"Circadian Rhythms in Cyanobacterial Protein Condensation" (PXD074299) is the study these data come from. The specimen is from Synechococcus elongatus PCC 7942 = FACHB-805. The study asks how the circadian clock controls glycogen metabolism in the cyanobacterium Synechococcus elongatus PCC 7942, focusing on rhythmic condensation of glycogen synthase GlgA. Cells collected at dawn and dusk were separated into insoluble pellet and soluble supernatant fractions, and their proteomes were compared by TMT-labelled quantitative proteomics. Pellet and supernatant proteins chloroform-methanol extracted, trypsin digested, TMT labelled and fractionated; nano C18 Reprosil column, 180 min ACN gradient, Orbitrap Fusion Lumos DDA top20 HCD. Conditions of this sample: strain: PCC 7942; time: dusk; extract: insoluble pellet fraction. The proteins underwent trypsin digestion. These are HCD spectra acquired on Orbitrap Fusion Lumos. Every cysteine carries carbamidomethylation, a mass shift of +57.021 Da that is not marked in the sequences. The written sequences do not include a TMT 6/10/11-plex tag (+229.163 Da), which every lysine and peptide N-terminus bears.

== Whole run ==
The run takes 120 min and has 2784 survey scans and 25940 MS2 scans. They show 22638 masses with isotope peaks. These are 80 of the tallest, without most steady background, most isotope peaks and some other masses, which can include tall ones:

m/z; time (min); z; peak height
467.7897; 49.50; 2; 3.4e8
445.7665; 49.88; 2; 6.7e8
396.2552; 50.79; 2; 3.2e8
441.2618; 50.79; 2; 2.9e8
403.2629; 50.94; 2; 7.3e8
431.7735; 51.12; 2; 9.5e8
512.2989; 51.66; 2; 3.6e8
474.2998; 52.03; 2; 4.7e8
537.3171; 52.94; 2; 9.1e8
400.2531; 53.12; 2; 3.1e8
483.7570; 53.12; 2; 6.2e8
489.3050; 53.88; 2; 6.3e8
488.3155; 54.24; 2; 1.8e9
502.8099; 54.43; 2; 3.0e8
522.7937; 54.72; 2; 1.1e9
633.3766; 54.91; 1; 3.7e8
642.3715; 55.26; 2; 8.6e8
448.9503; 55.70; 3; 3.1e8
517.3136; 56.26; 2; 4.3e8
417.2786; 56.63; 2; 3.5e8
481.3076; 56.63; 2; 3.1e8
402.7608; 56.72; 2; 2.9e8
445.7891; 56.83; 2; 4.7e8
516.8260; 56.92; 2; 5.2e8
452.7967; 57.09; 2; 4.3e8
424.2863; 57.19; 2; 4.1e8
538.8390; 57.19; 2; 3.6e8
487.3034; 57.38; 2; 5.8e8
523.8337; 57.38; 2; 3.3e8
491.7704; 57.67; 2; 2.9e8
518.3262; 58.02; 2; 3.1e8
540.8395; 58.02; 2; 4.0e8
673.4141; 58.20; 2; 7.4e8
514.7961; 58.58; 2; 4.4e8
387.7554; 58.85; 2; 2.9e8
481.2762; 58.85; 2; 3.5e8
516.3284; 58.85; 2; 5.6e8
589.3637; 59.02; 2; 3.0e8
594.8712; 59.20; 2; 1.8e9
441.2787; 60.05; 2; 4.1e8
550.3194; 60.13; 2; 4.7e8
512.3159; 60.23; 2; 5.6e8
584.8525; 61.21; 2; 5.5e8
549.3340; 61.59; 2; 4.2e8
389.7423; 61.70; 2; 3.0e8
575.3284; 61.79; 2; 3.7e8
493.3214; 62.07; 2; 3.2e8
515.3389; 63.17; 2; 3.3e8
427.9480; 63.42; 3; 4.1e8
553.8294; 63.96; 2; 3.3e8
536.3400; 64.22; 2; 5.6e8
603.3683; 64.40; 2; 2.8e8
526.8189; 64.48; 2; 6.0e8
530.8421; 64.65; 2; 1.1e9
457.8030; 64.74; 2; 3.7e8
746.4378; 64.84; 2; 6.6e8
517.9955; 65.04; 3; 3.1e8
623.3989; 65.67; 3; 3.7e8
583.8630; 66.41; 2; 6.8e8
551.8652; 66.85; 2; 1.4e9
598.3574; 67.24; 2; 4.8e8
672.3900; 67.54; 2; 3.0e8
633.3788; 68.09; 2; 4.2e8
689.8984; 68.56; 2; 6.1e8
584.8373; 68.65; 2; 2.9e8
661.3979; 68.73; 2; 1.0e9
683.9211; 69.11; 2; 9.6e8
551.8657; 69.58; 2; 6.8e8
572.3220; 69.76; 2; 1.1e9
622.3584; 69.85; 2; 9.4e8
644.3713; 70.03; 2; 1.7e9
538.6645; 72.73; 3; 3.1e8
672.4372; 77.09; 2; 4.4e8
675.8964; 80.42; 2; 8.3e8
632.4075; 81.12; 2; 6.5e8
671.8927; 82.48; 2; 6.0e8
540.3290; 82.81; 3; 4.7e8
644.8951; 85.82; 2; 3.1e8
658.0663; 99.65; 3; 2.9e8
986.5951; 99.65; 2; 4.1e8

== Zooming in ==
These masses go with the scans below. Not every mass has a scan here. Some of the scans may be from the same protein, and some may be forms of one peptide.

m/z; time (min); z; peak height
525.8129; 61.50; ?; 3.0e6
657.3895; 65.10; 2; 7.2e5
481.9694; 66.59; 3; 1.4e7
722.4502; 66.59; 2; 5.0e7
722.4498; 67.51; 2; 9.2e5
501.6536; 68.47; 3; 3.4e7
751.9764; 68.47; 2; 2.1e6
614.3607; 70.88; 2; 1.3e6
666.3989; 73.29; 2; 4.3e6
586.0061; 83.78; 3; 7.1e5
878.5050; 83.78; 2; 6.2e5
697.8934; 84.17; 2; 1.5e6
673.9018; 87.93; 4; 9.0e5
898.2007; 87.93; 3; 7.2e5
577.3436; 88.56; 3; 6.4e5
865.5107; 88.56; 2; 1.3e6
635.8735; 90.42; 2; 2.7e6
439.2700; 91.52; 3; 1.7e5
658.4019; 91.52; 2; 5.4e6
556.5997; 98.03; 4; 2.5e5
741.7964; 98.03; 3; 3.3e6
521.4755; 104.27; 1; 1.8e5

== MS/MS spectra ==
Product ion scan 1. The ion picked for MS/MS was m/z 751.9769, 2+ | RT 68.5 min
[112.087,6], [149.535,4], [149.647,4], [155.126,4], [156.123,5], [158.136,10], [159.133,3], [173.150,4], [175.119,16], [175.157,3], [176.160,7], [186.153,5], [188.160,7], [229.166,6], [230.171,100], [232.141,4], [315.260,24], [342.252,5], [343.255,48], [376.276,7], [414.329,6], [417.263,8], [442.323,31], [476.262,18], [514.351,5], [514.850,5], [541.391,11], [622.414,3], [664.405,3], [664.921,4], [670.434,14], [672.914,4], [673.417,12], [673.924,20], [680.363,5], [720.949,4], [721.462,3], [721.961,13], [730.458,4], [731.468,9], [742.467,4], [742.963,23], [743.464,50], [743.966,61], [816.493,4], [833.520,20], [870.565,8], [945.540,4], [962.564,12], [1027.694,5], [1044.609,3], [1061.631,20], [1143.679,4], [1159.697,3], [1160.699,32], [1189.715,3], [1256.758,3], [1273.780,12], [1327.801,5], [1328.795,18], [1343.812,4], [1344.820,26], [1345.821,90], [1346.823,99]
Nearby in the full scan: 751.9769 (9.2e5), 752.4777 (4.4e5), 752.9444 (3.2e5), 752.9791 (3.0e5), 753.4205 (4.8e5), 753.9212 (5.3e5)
Putative peptide: LVVEKPFGR, 99%
Assigned peaks:
| m/z | ion |
|---|---|
| 175.119 | y1 +R |
| 232.141 | y2 +G |
| 476.262 | y4 +PF |
| 833.520 | y5 +K |
| 417.263 | y5 2+ |
| 962.564 | y6 +E |
| 1061.631 | y7 +V |
| 1160.699 | y8 +V |
| 343.255 | b1 +L |
| 442.323 | b2 +V |
| 541.391 | b3 +V |
| 670.434 | b4 +E |
| 1027.694 | b5 +K |
| 514.351 | b5 2+ |
| 664.921 | b8 2+ +PFG |
| 816.493 | y5-NH3 |
| 945.540 | y6-NH3 |
| 1044.609 | y7-NH3 |
| 1143.679 | y8-NH3 |
| 315.260 | a1 |
| 414.329 | a2 |
| 743.464 | precursor-NH3 2+ |
| 112.087 | imm R-NH3 |
| 230.171 | intact tag |
| 514.850 | b5 2+ iso1 |
| 743.966 | precursor-NH3 2+ iso1 |

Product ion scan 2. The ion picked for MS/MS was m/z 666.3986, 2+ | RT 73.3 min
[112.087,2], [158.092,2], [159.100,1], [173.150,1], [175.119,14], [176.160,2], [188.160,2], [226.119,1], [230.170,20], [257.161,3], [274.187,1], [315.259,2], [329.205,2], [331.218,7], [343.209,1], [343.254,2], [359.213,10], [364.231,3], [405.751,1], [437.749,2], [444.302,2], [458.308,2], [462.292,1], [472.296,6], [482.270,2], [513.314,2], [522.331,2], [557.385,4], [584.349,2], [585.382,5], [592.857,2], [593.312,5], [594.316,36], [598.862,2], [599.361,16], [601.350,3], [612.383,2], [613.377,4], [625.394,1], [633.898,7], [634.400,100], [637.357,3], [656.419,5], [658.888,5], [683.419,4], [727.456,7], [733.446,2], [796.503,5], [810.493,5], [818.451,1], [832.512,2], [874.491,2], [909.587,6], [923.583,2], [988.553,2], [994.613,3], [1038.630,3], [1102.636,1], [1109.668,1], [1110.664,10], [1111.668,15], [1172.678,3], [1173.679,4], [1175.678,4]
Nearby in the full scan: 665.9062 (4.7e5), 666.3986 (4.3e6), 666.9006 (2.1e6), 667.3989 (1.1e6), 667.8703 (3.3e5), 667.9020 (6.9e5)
Putative peptide: ELIAAM[+15.9949]LAVR, 99%
Assigned peaks:
| m/z | ion |
|---|---|
| 175.119 | y1 +R |
| 274.187 | y2 +V |
| 458.308 | y4 +LA |
| 359.213 | b1 +E |
| 472.296 | b2 +L |
| 585.382 | b3 +I |
| 656.419 | b4 +A |
| 727.456 | b5 +A |
| 874.491 | b6 +M[+15.9949] |
| 158.092 | y1-NH3 |
| 257.161 | y2-NH3 |
| 612.383 | y6-CH4SO |
| 683.419 | y7-CH4SO |
| 796.503 | y8-CH4SO |
| 909.587 | y9-CH4SO |
| 810.493 | b6-CH4SO |
| 923.583 | b7-CH4SO |
| 994.613 | b8-CH4SO |
| 331.218 | a1 |
| 444.302 | a2 |
| 557.385 | a3 |
| 634.400 | precursor-CH4SO 2+ |
| 112.087 | imm R-NH3 |
| 230.170 | intact tag |

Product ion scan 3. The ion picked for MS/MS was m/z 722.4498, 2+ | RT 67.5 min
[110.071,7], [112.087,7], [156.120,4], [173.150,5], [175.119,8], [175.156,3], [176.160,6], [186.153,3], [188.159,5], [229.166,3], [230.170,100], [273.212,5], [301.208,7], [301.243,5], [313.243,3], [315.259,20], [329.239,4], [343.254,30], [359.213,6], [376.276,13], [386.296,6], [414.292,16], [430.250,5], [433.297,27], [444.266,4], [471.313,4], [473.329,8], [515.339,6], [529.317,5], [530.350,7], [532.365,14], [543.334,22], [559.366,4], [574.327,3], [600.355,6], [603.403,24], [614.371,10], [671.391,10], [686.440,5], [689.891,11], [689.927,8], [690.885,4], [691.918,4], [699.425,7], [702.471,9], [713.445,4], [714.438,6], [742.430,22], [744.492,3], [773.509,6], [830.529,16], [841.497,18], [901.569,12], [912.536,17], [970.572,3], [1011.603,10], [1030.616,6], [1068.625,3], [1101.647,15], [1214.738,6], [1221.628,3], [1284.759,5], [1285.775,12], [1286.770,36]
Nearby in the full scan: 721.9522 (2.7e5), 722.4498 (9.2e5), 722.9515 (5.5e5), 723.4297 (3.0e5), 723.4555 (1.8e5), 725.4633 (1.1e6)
Putative peptide: LAEAGAVAVGK, 99%
Assigned peaks:
| m/z | ion |
|---|---|
| 376.276 | y1 +K |
| 433.297 | y2 +G |
| 532.365 | y3 +V |
| 603.403 | y4 +A |
| 702.471 | y5 +V |
| 773.509 | y6 +A |
| 830.529 | y7 +G |
| 901.569 | y8 +A |
| 1030.616 | y9 +E |
| 1101.647 | y10 +A |
| 343.254 | b1 +L |
| 414.292 | b2 +A |
| 543.334 | b3 +E |
| 614.371 | b4 +A |
| 671.391 | b5 +G |
| 742.430 | b6 +A |
| 841.497 | b7 +V |
| 912.536 | b8 +A |
| 1011.603 | b9 +V |
| 1068.625 | b10 +G |
| 315.259 | a1 |
| 386.296 | a2 |
| 515.339 | a3 |
| 714.438 | a6 |
| 713.445 | precursor-H2O 2+ |
| 230.170 | intact tag |

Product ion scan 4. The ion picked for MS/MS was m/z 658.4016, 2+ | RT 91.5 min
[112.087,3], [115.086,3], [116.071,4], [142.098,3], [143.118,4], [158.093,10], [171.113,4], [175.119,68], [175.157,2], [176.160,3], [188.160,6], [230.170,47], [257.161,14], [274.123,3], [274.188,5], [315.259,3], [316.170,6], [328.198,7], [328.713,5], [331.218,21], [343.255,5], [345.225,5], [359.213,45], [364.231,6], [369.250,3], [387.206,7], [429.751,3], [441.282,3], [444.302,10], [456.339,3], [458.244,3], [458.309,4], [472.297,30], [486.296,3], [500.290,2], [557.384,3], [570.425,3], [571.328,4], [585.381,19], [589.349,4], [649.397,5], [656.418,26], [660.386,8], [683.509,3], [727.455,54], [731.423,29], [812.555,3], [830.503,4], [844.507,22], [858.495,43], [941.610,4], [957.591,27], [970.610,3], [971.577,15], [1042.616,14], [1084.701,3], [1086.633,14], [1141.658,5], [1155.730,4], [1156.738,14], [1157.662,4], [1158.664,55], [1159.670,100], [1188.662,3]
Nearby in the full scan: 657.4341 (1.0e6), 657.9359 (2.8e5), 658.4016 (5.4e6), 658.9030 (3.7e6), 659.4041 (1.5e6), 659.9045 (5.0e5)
Compared with scan 2, this peptide measures about 15.99 Da lighter. Recurring here: scan 2's b1, b2, b3, b4, b5, y1, y2 and y4. Shifted by that mass: scan 2's b6 to 858.495.
Putative peptide: ELIAAMLAVR, 99%
Assigned peaks:
| m/z | ion |
|---|---|
| 175.119 | y1 +R |
| 274.188 | y2 +V |
| 345.225 | y3 +A |
| 458.309 | y4 +L |
| 589.349 | y5 +M |
| 660.386 | y6 +A |
| 731.423 | y7 +A |
| 844.507 | y8 +I |
| 957.591 | y9 +L |
| 359.213 | b1 +E |
| 472.297 | b2 +L |
| 585.381 | b3 +I |
| 656.418 | b4 +A |
| 727.455 | b5 +A |
| 858.495 | b6 +M |
| 971.577 | b7 +L |
| 1042.616 | b8 +A |
| 158.093 | y1-NH3 |
| 257.161 | y2-NH3 |
| 328.198 | y3-NH3 |
| 441.282 | y4-NH3 |
| 331.218 | a1 |
| 444.302 | a2 |
| 557.384 | a3 |
| 830.503 | a6 |
| 649.397 | precursor-H2O 2+ |
| 143.118 | internal-AV-CO |
| 171.113 | internal-AV |
| 274.123 | internal-AAM |
| 316.170 | internal-AML |
| 369.250 | internal-LIAA |
| 387.206 | internal-IAAM |
| 112.087 | imm R-NH3 |
| 230.170 | intact tag |

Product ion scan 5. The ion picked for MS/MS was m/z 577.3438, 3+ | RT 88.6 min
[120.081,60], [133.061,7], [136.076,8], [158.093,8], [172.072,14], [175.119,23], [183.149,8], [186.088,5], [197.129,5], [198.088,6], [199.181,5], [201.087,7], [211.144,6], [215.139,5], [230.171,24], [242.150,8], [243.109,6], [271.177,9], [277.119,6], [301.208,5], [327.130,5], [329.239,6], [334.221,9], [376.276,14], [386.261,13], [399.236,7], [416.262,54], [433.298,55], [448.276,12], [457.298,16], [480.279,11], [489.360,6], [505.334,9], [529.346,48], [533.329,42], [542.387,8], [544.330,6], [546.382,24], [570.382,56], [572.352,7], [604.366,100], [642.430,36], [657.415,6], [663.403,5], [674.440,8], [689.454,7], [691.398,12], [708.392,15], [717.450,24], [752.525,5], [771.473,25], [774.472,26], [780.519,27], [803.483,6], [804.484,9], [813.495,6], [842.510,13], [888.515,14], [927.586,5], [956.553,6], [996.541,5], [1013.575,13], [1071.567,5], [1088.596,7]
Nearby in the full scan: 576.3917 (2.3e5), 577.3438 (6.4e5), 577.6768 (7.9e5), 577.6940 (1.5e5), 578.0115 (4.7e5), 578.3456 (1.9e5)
Putative peptide: VGFAIGNAELIGALR, 99%
Assigned peaks:
| m/z | ion |
|---|---|
| 175.119 | y1 +R |
| 416.262 | y4 +GAL |
| 529.346 | y5 +I |
| 642.430 | y6 +L |
| 771.473 | y7 +E |
| 842.510 | y8 +A |
| 956.553 | y9 +N |
| 1013.575 | y10 +G |
| 329.239 | b1 +V |
| 386.261 | b2 +G |
| 533.329 | b3 +F |
| 604.366 | b4 +A |
| 717.450 | b5 +I |
| 774.472 | b6 +G |
| 888.515 | b7 +N |
| 1088.596 | b9 +AE |
| 158.093 | y1-NH3 |
| 271.177 | y2-NH3 |
| 399.236 | y4-NH3 |
| 996.541 | y10-NH3 |
| 1071.567 | b9-NH3 |
| 505.334 | a3 |
| 689.454 | a5 |
| 172.072 | internal-GN |
| 186.088 | internal-NA |
| 201.087 | internal-AE |
| 242.150 | internal-AIG |
| 243.109 | internal-GNA |
| 120.081 | imm F |
| 230.171 | intact tag |
Probably co-isolated: AVGLPLFEQIGK, charge 3, m/z 577.36; its peaks: y1 376.276, y2 433.298, b3 457.298, y3 546.382, b4 570.382, y4 674.440, b6 780.519, y5 803.483, b7 927.586

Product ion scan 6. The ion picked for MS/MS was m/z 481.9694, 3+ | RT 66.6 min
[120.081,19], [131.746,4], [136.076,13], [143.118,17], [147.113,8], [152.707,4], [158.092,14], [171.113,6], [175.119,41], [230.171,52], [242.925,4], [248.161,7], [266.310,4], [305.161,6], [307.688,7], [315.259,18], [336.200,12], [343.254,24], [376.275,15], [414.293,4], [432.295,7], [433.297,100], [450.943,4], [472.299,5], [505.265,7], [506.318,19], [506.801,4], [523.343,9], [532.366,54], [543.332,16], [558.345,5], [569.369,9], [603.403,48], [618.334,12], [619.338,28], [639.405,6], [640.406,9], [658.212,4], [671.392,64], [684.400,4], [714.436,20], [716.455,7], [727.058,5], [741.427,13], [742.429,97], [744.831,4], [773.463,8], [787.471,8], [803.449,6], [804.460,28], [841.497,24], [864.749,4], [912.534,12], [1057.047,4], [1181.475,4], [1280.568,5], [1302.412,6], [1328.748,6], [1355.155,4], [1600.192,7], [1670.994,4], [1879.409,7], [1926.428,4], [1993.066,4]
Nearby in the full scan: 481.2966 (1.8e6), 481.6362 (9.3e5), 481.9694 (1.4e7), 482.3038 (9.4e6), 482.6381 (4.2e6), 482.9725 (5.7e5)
The same neutral mass as scan 3, in a different charge state. The peaks in common include scan 3's b5, b6, b7, b8, y1, y2, y3 and y4.
Putative peptide: LAEAGAVAVGK, 99%
Assigned peaks:
| m/z | ion |
|---|---|
| 376.275 | y1 +K |
| 433.297 | y2 +G |
| 532.366 | y3 +V |
| 603.403 | y4 +A |
| 343.254 | b1 +L |
| 414.293 | b2 +A |
| 543.332 | b3 +E |
| 671.392 | b5 +AG |
| 742.429 | b6 +A |
| 841.497 | b7 +V |
| 912.534 | b8 +A |
| 506.801 | y9-H2O 2+ |
| 315.259 | a1 |
| 714.436 | a6 |
| 143.118 | internal-AV-CO |
| 171.113 | internal-AV |
| 230.171 | intact tag |

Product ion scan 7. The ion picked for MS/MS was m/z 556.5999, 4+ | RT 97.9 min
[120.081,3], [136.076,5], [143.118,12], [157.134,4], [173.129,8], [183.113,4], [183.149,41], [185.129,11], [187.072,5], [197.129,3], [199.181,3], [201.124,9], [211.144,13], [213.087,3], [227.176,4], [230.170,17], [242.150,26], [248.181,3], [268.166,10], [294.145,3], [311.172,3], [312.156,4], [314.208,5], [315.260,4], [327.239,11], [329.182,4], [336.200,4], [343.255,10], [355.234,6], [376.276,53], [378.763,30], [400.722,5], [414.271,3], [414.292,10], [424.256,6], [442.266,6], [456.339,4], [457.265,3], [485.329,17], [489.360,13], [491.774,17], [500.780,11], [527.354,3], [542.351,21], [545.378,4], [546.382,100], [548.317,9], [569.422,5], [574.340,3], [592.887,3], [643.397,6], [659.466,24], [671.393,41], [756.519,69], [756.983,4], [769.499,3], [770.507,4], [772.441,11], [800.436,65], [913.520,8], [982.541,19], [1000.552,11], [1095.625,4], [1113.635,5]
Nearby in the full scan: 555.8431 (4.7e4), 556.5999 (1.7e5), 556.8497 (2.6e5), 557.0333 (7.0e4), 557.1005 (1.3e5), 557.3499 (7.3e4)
Putative peptide: IAAGEEISLLAGIPIGIK, 99%
Assigned peaks:
| m/z | ion |
|---|---|
| 376.276 | y1 +K |
| 489.360 | y2 +I |
| 546.382 | y3 +G |
| 659.466 | y4 +I |
| 756.519 | y5 +P |
| 378.763 | y5 2+ |
| 343.255 | b1 +I |
| 414.292 | b2 +A |
| 485.329 | b3 +A |
| 542.351 | b4 +G |
| 671.393 | b5 +E |
| 800.436 | b6 +E |
| 913.520 | b7 +I |
| 1000.552 | b8 +S |
| 1113.635 | b9 +L |
| 982.541 | b8-H2O |
| 1095.625 | b9-H2O |
| 315.260 | a1 |
| 643.397 | a5 |
| 772.441 | a6 |
| 157.134 | internal-LA-CO |
| 173.129 | internal-IS-CO |
| 183.113 | internal-IS-H2O |
| 183.149 | internal-IP-CO |
| 185.129 | internal-LA |
| 187.072 | internal-GE |
| 199.181 | internal-LL-CO |
| 201.124 | internal-IS |
| 211.144 | internal-IP |
| 227.176 | internal-LL |
| 242.150 | internal-LAG |
| 268.166 | internal-GIP |
| 314.208 | internal-ISL |
| 355.234 | internal-LLAG |
| 230.170 | intact tag |

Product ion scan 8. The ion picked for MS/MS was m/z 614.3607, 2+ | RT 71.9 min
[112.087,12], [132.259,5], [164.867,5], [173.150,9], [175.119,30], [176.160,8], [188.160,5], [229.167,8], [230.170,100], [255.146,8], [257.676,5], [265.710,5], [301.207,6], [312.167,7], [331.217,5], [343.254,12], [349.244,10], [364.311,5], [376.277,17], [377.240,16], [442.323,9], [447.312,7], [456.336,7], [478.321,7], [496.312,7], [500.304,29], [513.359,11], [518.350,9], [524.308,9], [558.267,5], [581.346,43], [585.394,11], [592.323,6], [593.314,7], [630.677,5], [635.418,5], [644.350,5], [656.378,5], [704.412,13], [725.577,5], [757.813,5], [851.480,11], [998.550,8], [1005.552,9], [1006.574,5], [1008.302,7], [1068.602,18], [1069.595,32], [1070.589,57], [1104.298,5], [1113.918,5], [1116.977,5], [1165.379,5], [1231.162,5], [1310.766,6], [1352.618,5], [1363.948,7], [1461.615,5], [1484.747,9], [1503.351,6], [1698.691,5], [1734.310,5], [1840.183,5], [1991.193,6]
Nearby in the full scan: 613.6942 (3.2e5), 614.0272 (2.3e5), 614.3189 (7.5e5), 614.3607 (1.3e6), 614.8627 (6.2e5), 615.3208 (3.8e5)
Putative peptide: FFGEAAK, 99%
Assigned peaks:
| m/z | ion |
|---|---|
| 376.277 | y1 +K |
| 447.312 | y2 +A |
| 518.350 | y3 +A |
| 704.412 | y5 +GE |
| 851.480 | y6 +F |
| 377.240 | b1 +F |
| 524.308 | b2 +F |
| 349.244 | a1 |
| 496.312 | a2 |
| 230.170 | intact tag |

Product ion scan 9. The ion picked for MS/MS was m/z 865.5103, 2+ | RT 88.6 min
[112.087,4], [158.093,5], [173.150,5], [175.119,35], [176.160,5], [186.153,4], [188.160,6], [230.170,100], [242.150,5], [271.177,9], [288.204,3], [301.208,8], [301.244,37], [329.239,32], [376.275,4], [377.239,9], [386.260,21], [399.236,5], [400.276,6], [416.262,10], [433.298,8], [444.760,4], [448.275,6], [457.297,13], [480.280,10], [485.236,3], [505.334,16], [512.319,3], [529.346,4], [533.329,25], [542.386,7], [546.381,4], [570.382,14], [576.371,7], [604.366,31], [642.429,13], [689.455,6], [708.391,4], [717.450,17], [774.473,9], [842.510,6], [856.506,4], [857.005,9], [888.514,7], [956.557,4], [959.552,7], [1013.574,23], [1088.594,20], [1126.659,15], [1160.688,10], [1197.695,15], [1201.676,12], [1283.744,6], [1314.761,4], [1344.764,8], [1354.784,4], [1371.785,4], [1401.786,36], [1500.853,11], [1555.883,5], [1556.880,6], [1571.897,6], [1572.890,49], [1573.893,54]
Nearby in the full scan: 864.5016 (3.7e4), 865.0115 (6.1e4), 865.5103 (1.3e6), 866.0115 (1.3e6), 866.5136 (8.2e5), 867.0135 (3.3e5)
Same neutral mass as scan 5, at another charge and at about the same time. Shared peaks include scan 5's b9, y1, y4, y5, y6, y8, y9 and y10.
Putative peptide: VGFAIGNAELIGALR, 99%
Assigned peaks:
| m/z | ion |
|---|---|
| 175.119 | y1 +R |
| 288.204 | y2 +L |
| 416.262 | y4 +GA |
| 529.346 | y5 +I |
| 642.429 | y6 +L |
| 842.510 | y8 +AE |
| 956.557 | y9 +N |
| 1013.574 | y10 +G |
| 1126.659 | y11 +I |
| 1197.695 | y12 +A |
| 1344.764 | y13 +F |
| 1401.786 | y14 +G |
| 329.239 | b1 +V |
| 386.260 | b2 +G |
| 533.329 | b3 +F |
| 604.366 | b4 +A |
| 717.450 | b5 +I |
| 774.473 | b6 +G |
| 888.514 | b7 +N |
| 959.552 | b8 +A |
| 1088.594 | b9 +E |
| 1201.676 | b10 +L |
| 1314.761 | b11 +I |
| 1371.785 | b12 +G |
| 158.093 | y1-NH3 |
| 271.177 | y2-NH3 |
| 399.236 | y4-NH3 |
| 512.319 | y5-NH3 |
| 377.239 | y7-H2O 2+ |
| 301.244 | a1 |
| 505.334 | a3 |
| 576.371 | a4 |
| 689.455 | a5 |
| 856.506 | precursor-H2O 2+ |
| 857.005 | precursor-NH3 2+ |
| 242.150 | internal-AIG |
| 112.087 | imm R-NH3 |
| 230.170 | intact tag |
Probably co-isolated: AVGLPLFEQIGK, charge 2, m/z 865.54; its peaks: y1 376.275, b2 400.276, y2 433.298, b3 457.297, y3 546.381, b4 570.382, y8 1160.688, b11 1354.784

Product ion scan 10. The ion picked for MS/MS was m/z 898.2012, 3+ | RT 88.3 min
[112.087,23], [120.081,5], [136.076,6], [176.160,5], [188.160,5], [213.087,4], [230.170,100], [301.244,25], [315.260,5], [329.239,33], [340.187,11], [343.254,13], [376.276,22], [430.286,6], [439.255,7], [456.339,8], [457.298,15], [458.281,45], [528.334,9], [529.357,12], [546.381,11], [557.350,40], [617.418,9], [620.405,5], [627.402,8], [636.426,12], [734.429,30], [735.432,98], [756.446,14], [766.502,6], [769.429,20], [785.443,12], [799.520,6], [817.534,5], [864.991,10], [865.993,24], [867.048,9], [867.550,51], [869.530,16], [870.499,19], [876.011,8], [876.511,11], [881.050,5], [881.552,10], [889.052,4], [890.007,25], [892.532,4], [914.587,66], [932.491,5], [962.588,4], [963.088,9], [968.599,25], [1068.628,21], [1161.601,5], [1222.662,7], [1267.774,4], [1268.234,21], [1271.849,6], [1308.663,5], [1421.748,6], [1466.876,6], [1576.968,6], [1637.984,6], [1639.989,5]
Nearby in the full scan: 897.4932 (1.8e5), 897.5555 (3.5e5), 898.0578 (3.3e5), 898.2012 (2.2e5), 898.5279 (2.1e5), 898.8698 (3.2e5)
Putative peptide: VEVPDYTQFLKPSLAGIK, 99%
Assigned peaks:
| m/z | ion |
|---|---|
| 376.276 | y1 +K |
| 546.381 | y3 +GI |
| 617.418 | y4 +A |
| 817.534 | y6 +SL |
| 914.587 | y7 +P |
| 1271.849 | y8 +K |
| 636.426 | y8 2+ |
| 766.502 | y10 2+ +FL |
| 881.050 | y12 2+ +TQ |
| 962.588 | y13 2+ +Y |
| 1068.628 | y15 2+ +PD |
| 329.239 | b1 +V |
| 458.281 | b2 +E |
| 557.350 | b3 +V |
| 769.429 | b5 +PD |
| 932.491 | b6 +Y |
| 1161.601 | b8 +TQ |
| 1308.663 | b9 +F |
| 1421.748 | b10 +L |
| 890.007 | b11 2+ +K |
| 799.520 | y6-H2O |
| 301.244 | a1 |
| 430.286 | a2 |
| 529.357 | a3 |
| 892.532 | precursor-NH3 3+ |
| 213.087 | internal-PD |
| 120.081 | imm F |
| 136.076 | imm Y |
| 230.170 | intact tag |
| 963.088 | y13 2+ iso1 |

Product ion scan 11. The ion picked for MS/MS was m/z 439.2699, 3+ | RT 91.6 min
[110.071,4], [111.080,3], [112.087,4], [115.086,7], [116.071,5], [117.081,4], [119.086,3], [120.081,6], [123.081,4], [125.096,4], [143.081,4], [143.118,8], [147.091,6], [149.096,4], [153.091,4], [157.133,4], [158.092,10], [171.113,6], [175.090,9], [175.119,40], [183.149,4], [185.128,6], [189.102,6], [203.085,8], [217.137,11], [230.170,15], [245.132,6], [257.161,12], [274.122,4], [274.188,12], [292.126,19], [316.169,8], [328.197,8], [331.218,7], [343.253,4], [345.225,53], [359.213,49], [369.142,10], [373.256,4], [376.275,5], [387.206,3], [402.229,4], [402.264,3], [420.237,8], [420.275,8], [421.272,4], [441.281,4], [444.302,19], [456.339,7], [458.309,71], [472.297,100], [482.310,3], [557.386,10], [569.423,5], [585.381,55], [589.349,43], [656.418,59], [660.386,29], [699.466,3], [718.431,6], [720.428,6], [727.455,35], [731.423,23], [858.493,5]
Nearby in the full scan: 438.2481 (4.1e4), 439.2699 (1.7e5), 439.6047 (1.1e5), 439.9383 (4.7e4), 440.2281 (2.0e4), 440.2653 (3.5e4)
Same neutral mass as scan 4, at another charge and at about the same time. Shared peaks include that scan's b6, y1, y2, y3, y4, y5, y6 and y7.
Putative peptide: ELIAAMLAVR, 99%
Assigned peaks:
| m/z | ion |
|---|---|
| 175.119 | y1 +R |
| 274.188 | y2 +V |
| 345.225 | y3 +A |
| 458.309 | y4 +L |
| 589.349 | y5 +M |
| 660.386 | y6 +A |
| 731.423 | y7 +A |
| 359.213 | b1 +E |
| 472.297 | b2 +L |
| 585.381 | b3 +I |
| 656.418 | b4 +A |
| 727.455 | b5 +A |
| 858.493 | b6 +M |
| 158.092 | y1-NH3 |
| 257.161 | y2-NH3 |
| 328.197 | y3-NH3 |
| 441.281 | y4-NH3 |
| 331.218 | a1 |
| 444.302 | a2 |
| 557.386 | a3 |
| 699.466 | a5 |
| 115.086 | internal-AA-CO |
| 143.081 | internal-AA |
| 143.118 | internal-AV-CO |
| 157.133 | internal-IA-CO |
| 171.113 | internal-AV |
| 175.090 | internal-AM-CO |
| 185.128 | internal-IA |
| 203.085 | internal-AM |
| 217.137 | internal-ML-CO |
| 245.132 | internal-ML |
| 274.122 | internal-AAM |
| 316.169 | internal-AML |
| 387.206 | internal-IAAM |
| 112.087 | imm R-NH3 |
| 230.170 | intact tag |

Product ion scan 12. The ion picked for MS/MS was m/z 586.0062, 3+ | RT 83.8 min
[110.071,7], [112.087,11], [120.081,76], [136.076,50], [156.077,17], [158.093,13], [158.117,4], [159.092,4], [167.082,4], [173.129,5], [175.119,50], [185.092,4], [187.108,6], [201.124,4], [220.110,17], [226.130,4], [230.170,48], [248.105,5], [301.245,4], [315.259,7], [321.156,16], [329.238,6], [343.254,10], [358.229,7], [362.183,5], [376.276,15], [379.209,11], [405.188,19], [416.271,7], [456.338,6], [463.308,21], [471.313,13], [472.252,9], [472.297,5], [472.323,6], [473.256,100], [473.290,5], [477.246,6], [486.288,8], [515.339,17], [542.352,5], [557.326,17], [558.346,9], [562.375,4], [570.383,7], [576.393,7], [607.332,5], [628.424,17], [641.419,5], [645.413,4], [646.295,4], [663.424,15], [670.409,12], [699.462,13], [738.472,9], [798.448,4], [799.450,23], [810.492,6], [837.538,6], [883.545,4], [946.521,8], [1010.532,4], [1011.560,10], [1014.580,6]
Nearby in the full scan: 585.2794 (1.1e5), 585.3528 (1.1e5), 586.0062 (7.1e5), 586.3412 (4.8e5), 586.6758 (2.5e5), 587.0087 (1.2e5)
Putative peptide: QQAIEFFSLSK, 99%
Assigned peaks:
| m/z | ion |
|---|---|
| 376.276 | y1 +K |
| 463.308 | y2 +S |
| 576.393 | y3 +L |
| 663.424 | y4 +S |
| 810.492 | y5 +F |
| 358.229 | b1 +Q |
| 486.288 | b2 +Q |
| 557.326 | b3 +A |
| 670.409 | b4 +I |
| 799.450 | b5 +E |
| 946.521 | b6 +F |
| 645.413 | y4-H2O |
| 120.081 | imm F |
| 230.170 | intact tag |

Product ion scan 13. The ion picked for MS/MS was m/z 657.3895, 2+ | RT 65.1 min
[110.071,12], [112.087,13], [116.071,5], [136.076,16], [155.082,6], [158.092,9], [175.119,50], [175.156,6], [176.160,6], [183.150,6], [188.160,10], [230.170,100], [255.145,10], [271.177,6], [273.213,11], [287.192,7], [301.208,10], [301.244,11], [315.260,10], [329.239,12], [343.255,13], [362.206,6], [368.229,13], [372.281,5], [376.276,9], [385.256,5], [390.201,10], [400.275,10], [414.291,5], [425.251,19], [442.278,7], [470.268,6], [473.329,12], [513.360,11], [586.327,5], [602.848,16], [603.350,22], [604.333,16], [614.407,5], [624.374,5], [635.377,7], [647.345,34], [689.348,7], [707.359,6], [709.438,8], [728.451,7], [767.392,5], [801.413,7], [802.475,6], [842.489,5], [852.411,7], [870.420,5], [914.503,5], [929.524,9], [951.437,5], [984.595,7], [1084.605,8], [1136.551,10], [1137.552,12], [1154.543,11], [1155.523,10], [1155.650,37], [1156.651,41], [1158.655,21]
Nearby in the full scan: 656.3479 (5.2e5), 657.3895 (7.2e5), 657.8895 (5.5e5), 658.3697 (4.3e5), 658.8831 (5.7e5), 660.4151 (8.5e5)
Putative peptide: GLITNNSPLR, 99%
Assigned peaks:
| m/z | ion |
|---|---|
| 175.119 | y1 +R |
| 385.256 | y3 +PL |
| 586.327 | y5 +NS |
| 801.413 | y7 +TN |
| 914.503 | y8 +I |
| 287.192 | b1 +G |
| 400.275 | b2 +L |
| 513.360 | b3 +I |
| 614.407 | b4 +T |
| 728.451 | b5 +N |
| 842.489 | b6 +N |
| 929.524 | b7 +S |
| 158.092 | y1-NH3 |
| 271.177 | y2-NH3 |
| 368.229 | y3-NH3 |
| 372.281 | a2 |
| 112.087 | imm R-NH3 |
| 230.170 | intact tag |

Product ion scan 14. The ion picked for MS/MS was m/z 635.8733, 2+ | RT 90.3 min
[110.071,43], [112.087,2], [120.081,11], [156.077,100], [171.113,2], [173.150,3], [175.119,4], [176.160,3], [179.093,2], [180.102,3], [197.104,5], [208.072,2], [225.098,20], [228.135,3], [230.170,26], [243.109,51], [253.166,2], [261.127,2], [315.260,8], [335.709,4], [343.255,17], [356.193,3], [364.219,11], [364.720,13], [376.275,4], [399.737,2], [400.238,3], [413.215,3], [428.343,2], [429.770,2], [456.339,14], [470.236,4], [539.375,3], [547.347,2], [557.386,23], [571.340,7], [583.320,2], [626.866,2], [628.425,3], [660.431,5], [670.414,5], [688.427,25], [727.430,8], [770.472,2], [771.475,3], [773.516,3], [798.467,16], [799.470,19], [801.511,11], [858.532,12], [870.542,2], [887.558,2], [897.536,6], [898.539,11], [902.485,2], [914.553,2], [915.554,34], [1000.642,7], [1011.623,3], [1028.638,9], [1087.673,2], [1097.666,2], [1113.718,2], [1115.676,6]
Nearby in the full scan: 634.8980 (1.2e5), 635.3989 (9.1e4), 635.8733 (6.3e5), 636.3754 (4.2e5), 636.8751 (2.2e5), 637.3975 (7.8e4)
Putative peptide: ILTMLGGLSH, 99%
Assigned peaks:
| m/z | ion |
|---|---|
| 156.077 | y1 +H |
| 243.109 | y2 +S |
| 356.193 | y3 +L |
| 413.215 | y4 +G |
| 470.236 | y5 +G |
| 583.320 | y6 +L |
| 343.255 | b1 +I |
| 456.339 | b2 +L |
| 557.386 | b3 +T |
| 688.427 | b4 +M |
| 801.511 | b5 +L |
| 858.532 | b6 +G |
| 915.554 | b7 +G |
| 1028.638 | b8 +L |
| 1115.676 | b9 +S |
| 225.098 | y2-H2O |
| 539.375 | b3-H2O |
| 670.414 | b4-H2O |
| 897.536 | b7-H2O |
| 1097.666 | b9-H2O |
| 315.260 | a1 |
| 428.343 | a2 |
| 660.431 | a4 |
| 773.516 | a5 |
| 887.558 | a7 |
| 1000.642 | a8 |
| 1087.673 | a9 |
| 626.866 | precursor-H2O 2+ |
| 171.113 | internal-LG |
| 228.135 | internal-LGG |
| 110.071 | imm H |
| 230.170 | intact tag |

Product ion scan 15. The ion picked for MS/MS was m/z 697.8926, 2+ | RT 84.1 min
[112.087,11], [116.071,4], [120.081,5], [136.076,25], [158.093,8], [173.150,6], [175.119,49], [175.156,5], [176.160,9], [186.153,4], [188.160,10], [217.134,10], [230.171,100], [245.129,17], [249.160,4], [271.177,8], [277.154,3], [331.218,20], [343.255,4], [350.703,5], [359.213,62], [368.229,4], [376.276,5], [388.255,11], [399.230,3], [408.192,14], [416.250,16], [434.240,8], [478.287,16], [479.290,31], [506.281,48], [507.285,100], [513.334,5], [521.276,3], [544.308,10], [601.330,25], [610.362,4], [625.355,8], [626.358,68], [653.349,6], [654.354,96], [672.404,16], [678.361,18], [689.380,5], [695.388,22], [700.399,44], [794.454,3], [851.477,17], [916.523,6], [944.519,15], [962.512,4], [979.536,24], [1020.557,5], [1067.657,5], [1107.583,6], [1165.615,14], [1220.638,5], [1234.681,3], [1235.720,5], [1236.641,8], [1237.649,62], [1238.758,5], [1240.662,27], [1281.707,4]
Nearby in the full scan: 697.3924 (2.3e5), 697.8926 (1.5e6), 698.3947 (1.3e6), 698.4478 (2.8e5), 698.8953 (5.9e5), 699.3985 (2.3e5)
Putative peptide: WQGVPFYLR, 99%
Assigned peaks:
| m/z | ion |
|---|---|
| 175.119 | y1 +R |
| 695.388 | y5 |
| 794.454 | y6 +V |
| 851.477 | y7 +G |
| 979.536 | y8 +Q |
| 416.250 | b1 +W |
| 544.308 | b2 +Q |
| 601.330 | b3 +G |
| 700.399 | b4 +V |
| 944.519 | b6 +PF |
| 1107.583 | b7 +Y |
| 158.093 | y1-NH3 |
| 271.177 | y2-NH3 |
| 434.240 | y3-NH3 |
| 678.361 | y5-NH3 |
| 962.512 | y8-NH3 |
| 388.255 | a1 |
| 672.404 | a4 |
| 916.523 | a6 |
| 689.380 | precursor-NH3 2+ |
| 408.192 | internal-PFY |
| 521.276 | internal-PFYL |
| 112.087 | imm R-NH3 |
| 120.081 | imm F |
| 136.076 | imm Y |
| 230.171 | intact tag |

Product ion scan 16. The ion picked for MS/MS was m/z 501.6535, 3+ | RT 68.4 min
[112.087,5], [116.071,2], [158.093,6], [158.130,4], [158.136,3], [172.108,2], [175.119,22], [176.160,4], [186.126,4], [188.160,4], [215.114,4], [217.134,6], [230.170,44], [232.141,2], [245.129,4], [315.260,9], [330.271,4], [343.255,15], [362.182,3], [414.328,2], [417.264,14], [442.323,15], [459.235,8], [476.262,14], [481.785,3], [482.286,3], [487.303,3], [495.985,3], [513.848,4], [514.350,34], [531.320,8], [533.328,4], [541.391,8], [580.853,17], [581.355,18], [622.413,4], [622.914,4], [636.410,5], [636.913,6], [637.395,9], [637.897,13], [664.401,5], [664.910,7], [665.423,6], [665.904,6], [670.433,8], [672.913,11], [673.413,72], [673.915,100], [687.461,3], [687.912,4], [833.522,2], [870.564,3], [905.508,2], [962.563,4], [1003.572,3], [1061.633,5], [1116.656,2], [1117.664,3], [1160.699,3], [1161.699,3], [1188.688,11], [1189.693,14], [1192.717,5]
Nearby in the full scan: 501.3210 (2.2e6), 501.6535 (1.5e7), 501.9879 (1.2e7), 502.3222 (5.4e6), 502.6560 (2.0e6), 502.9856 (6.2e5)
The same neutral mass as scan 1, in a different charge state and at about the same time. Shared peaks include scan 1's y1, y2, y4, y5, y5 2+, y6, y7 and y8.
Putative peptide: LVVEKPFGR, 99%
Assigned peaks:
| m/z | ion |
|---|---|
| 175.119 | y1 +R |
| 232.141 | y2 +G |
| 476.262 | y4 +PF |
| 833.522 | y5 +K |
| 417.264 | y5 2+ |
| 962.563 | y6 +E |
| 481.785 | y6 2+ |
| 1061.633 | y7 +V |
| 531.320 | y7 2+ |
| 1160.699 | y8 +V |
| 580.853 | y8 2+ |
| 343.255 | b1 +L |
| 442.323 | b2 +V |
| 541.391 | b3 +V |
| 670.433 | b4 +E |
| 514.350 | b5 2+ +K |
| 636.410 | b7 2+ +PF |
| 158.093 | y1-NH3 |
| 215.114 | y2-NH3 |
| 362.182 | y3-NH3 |
| 459.235 | y4-NH3 |
| 315.260 | a1 |
| 414.328 | a2 |
| 112.087 | imm R-NH3 |
| 230.170 | intact tag |
| 482.286 | y6 2+ iso1 |
| 581.355 | y8 2+ iso1 |
| 636.913 | b7 2+ iso1 |
| 1161.699 | y8 iso1 |

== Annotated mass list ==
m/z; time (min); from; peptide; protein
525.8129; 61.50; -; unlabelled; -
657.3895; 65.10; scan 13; GLITNNSPLR; Probable cation efflux system protein (Q31M20)
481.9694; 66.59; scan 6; LAEAGAVAVGK; gatA
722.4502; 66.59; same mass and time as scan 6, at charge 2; LAEAGAVAVGK; gatA
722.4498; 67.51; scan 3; LAEAGAVAVGK; gatA
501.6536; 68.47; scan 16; LVVEKPFGR; zwf
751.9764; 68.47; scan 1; LVVEKPFGR; zwf
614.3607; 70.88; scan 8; FFGEAAK; zwf
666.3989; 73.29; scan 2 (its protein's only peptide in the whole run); ELIAAM[+15.9949]LAVR; murF (rests on one peptide)
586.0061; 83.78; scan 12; QQAIEFFSLSK; Aminotransferase (Q31M95)
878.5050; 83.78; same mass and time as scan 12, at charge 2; QQAIEFFSLSK; Aminotransferase (Q31M95)
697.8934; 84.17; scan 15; WQGVPFYLR; zwf
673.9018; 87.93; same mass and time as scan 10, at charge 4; VEVPDYTQFLKPSLAGIK; gatA
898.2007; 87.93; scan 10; VEVPDYTQFLKPSLAGIK; gatA
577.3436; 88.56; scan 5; VGFAIGNAELIGALR; Aminotransferase (Q31M95)
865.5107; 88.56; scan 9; VGFAIGNAELIGALR; Aminotransferase (Q31M95)
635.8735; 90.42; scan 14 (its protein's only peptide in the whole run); ILTMLGGLSH; site-specific DNA-methyltransferase (adenine-specific) (Q31PC9) (rests on one peptide)
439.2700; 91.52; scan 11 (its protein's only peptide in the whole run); ELIAAMLAVR; murF (rests on one peptide)
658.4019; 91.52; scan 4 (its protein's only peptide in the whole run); ELIAAMLAVR; murF (rests on one peptide)
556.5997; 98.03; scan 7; IAAGEEISLLAGIPIGIK; gatA
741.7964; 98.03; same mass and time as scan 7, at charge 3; IAAGEEISLLAGIPIGIK; gatA
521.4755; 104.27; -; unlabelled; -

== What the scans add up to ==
- Scans 1, 8, 15 and 16: 3 peptides of Glucose-6-phosphate 1-dehydrogenase (zwf, P29686). These scans cover residues 142-148, 164-172 and 349-357 of its 511 residues.
- Scans 3, 6, 7 and 10: 3 peptides of Glutamyl-tRNA(Gln) amidotransferase subunit A (gatA, Q31LC2). These scans cover residues 58-75, 107-117 and 239-256 of its 479 residues.
- Scans 5, 9 and 12: 2 peptides of Aminotransferase (Synpcc7942_1794, Q31M95). These scans cover residues 231-241 and 250-264 of its 392 residues.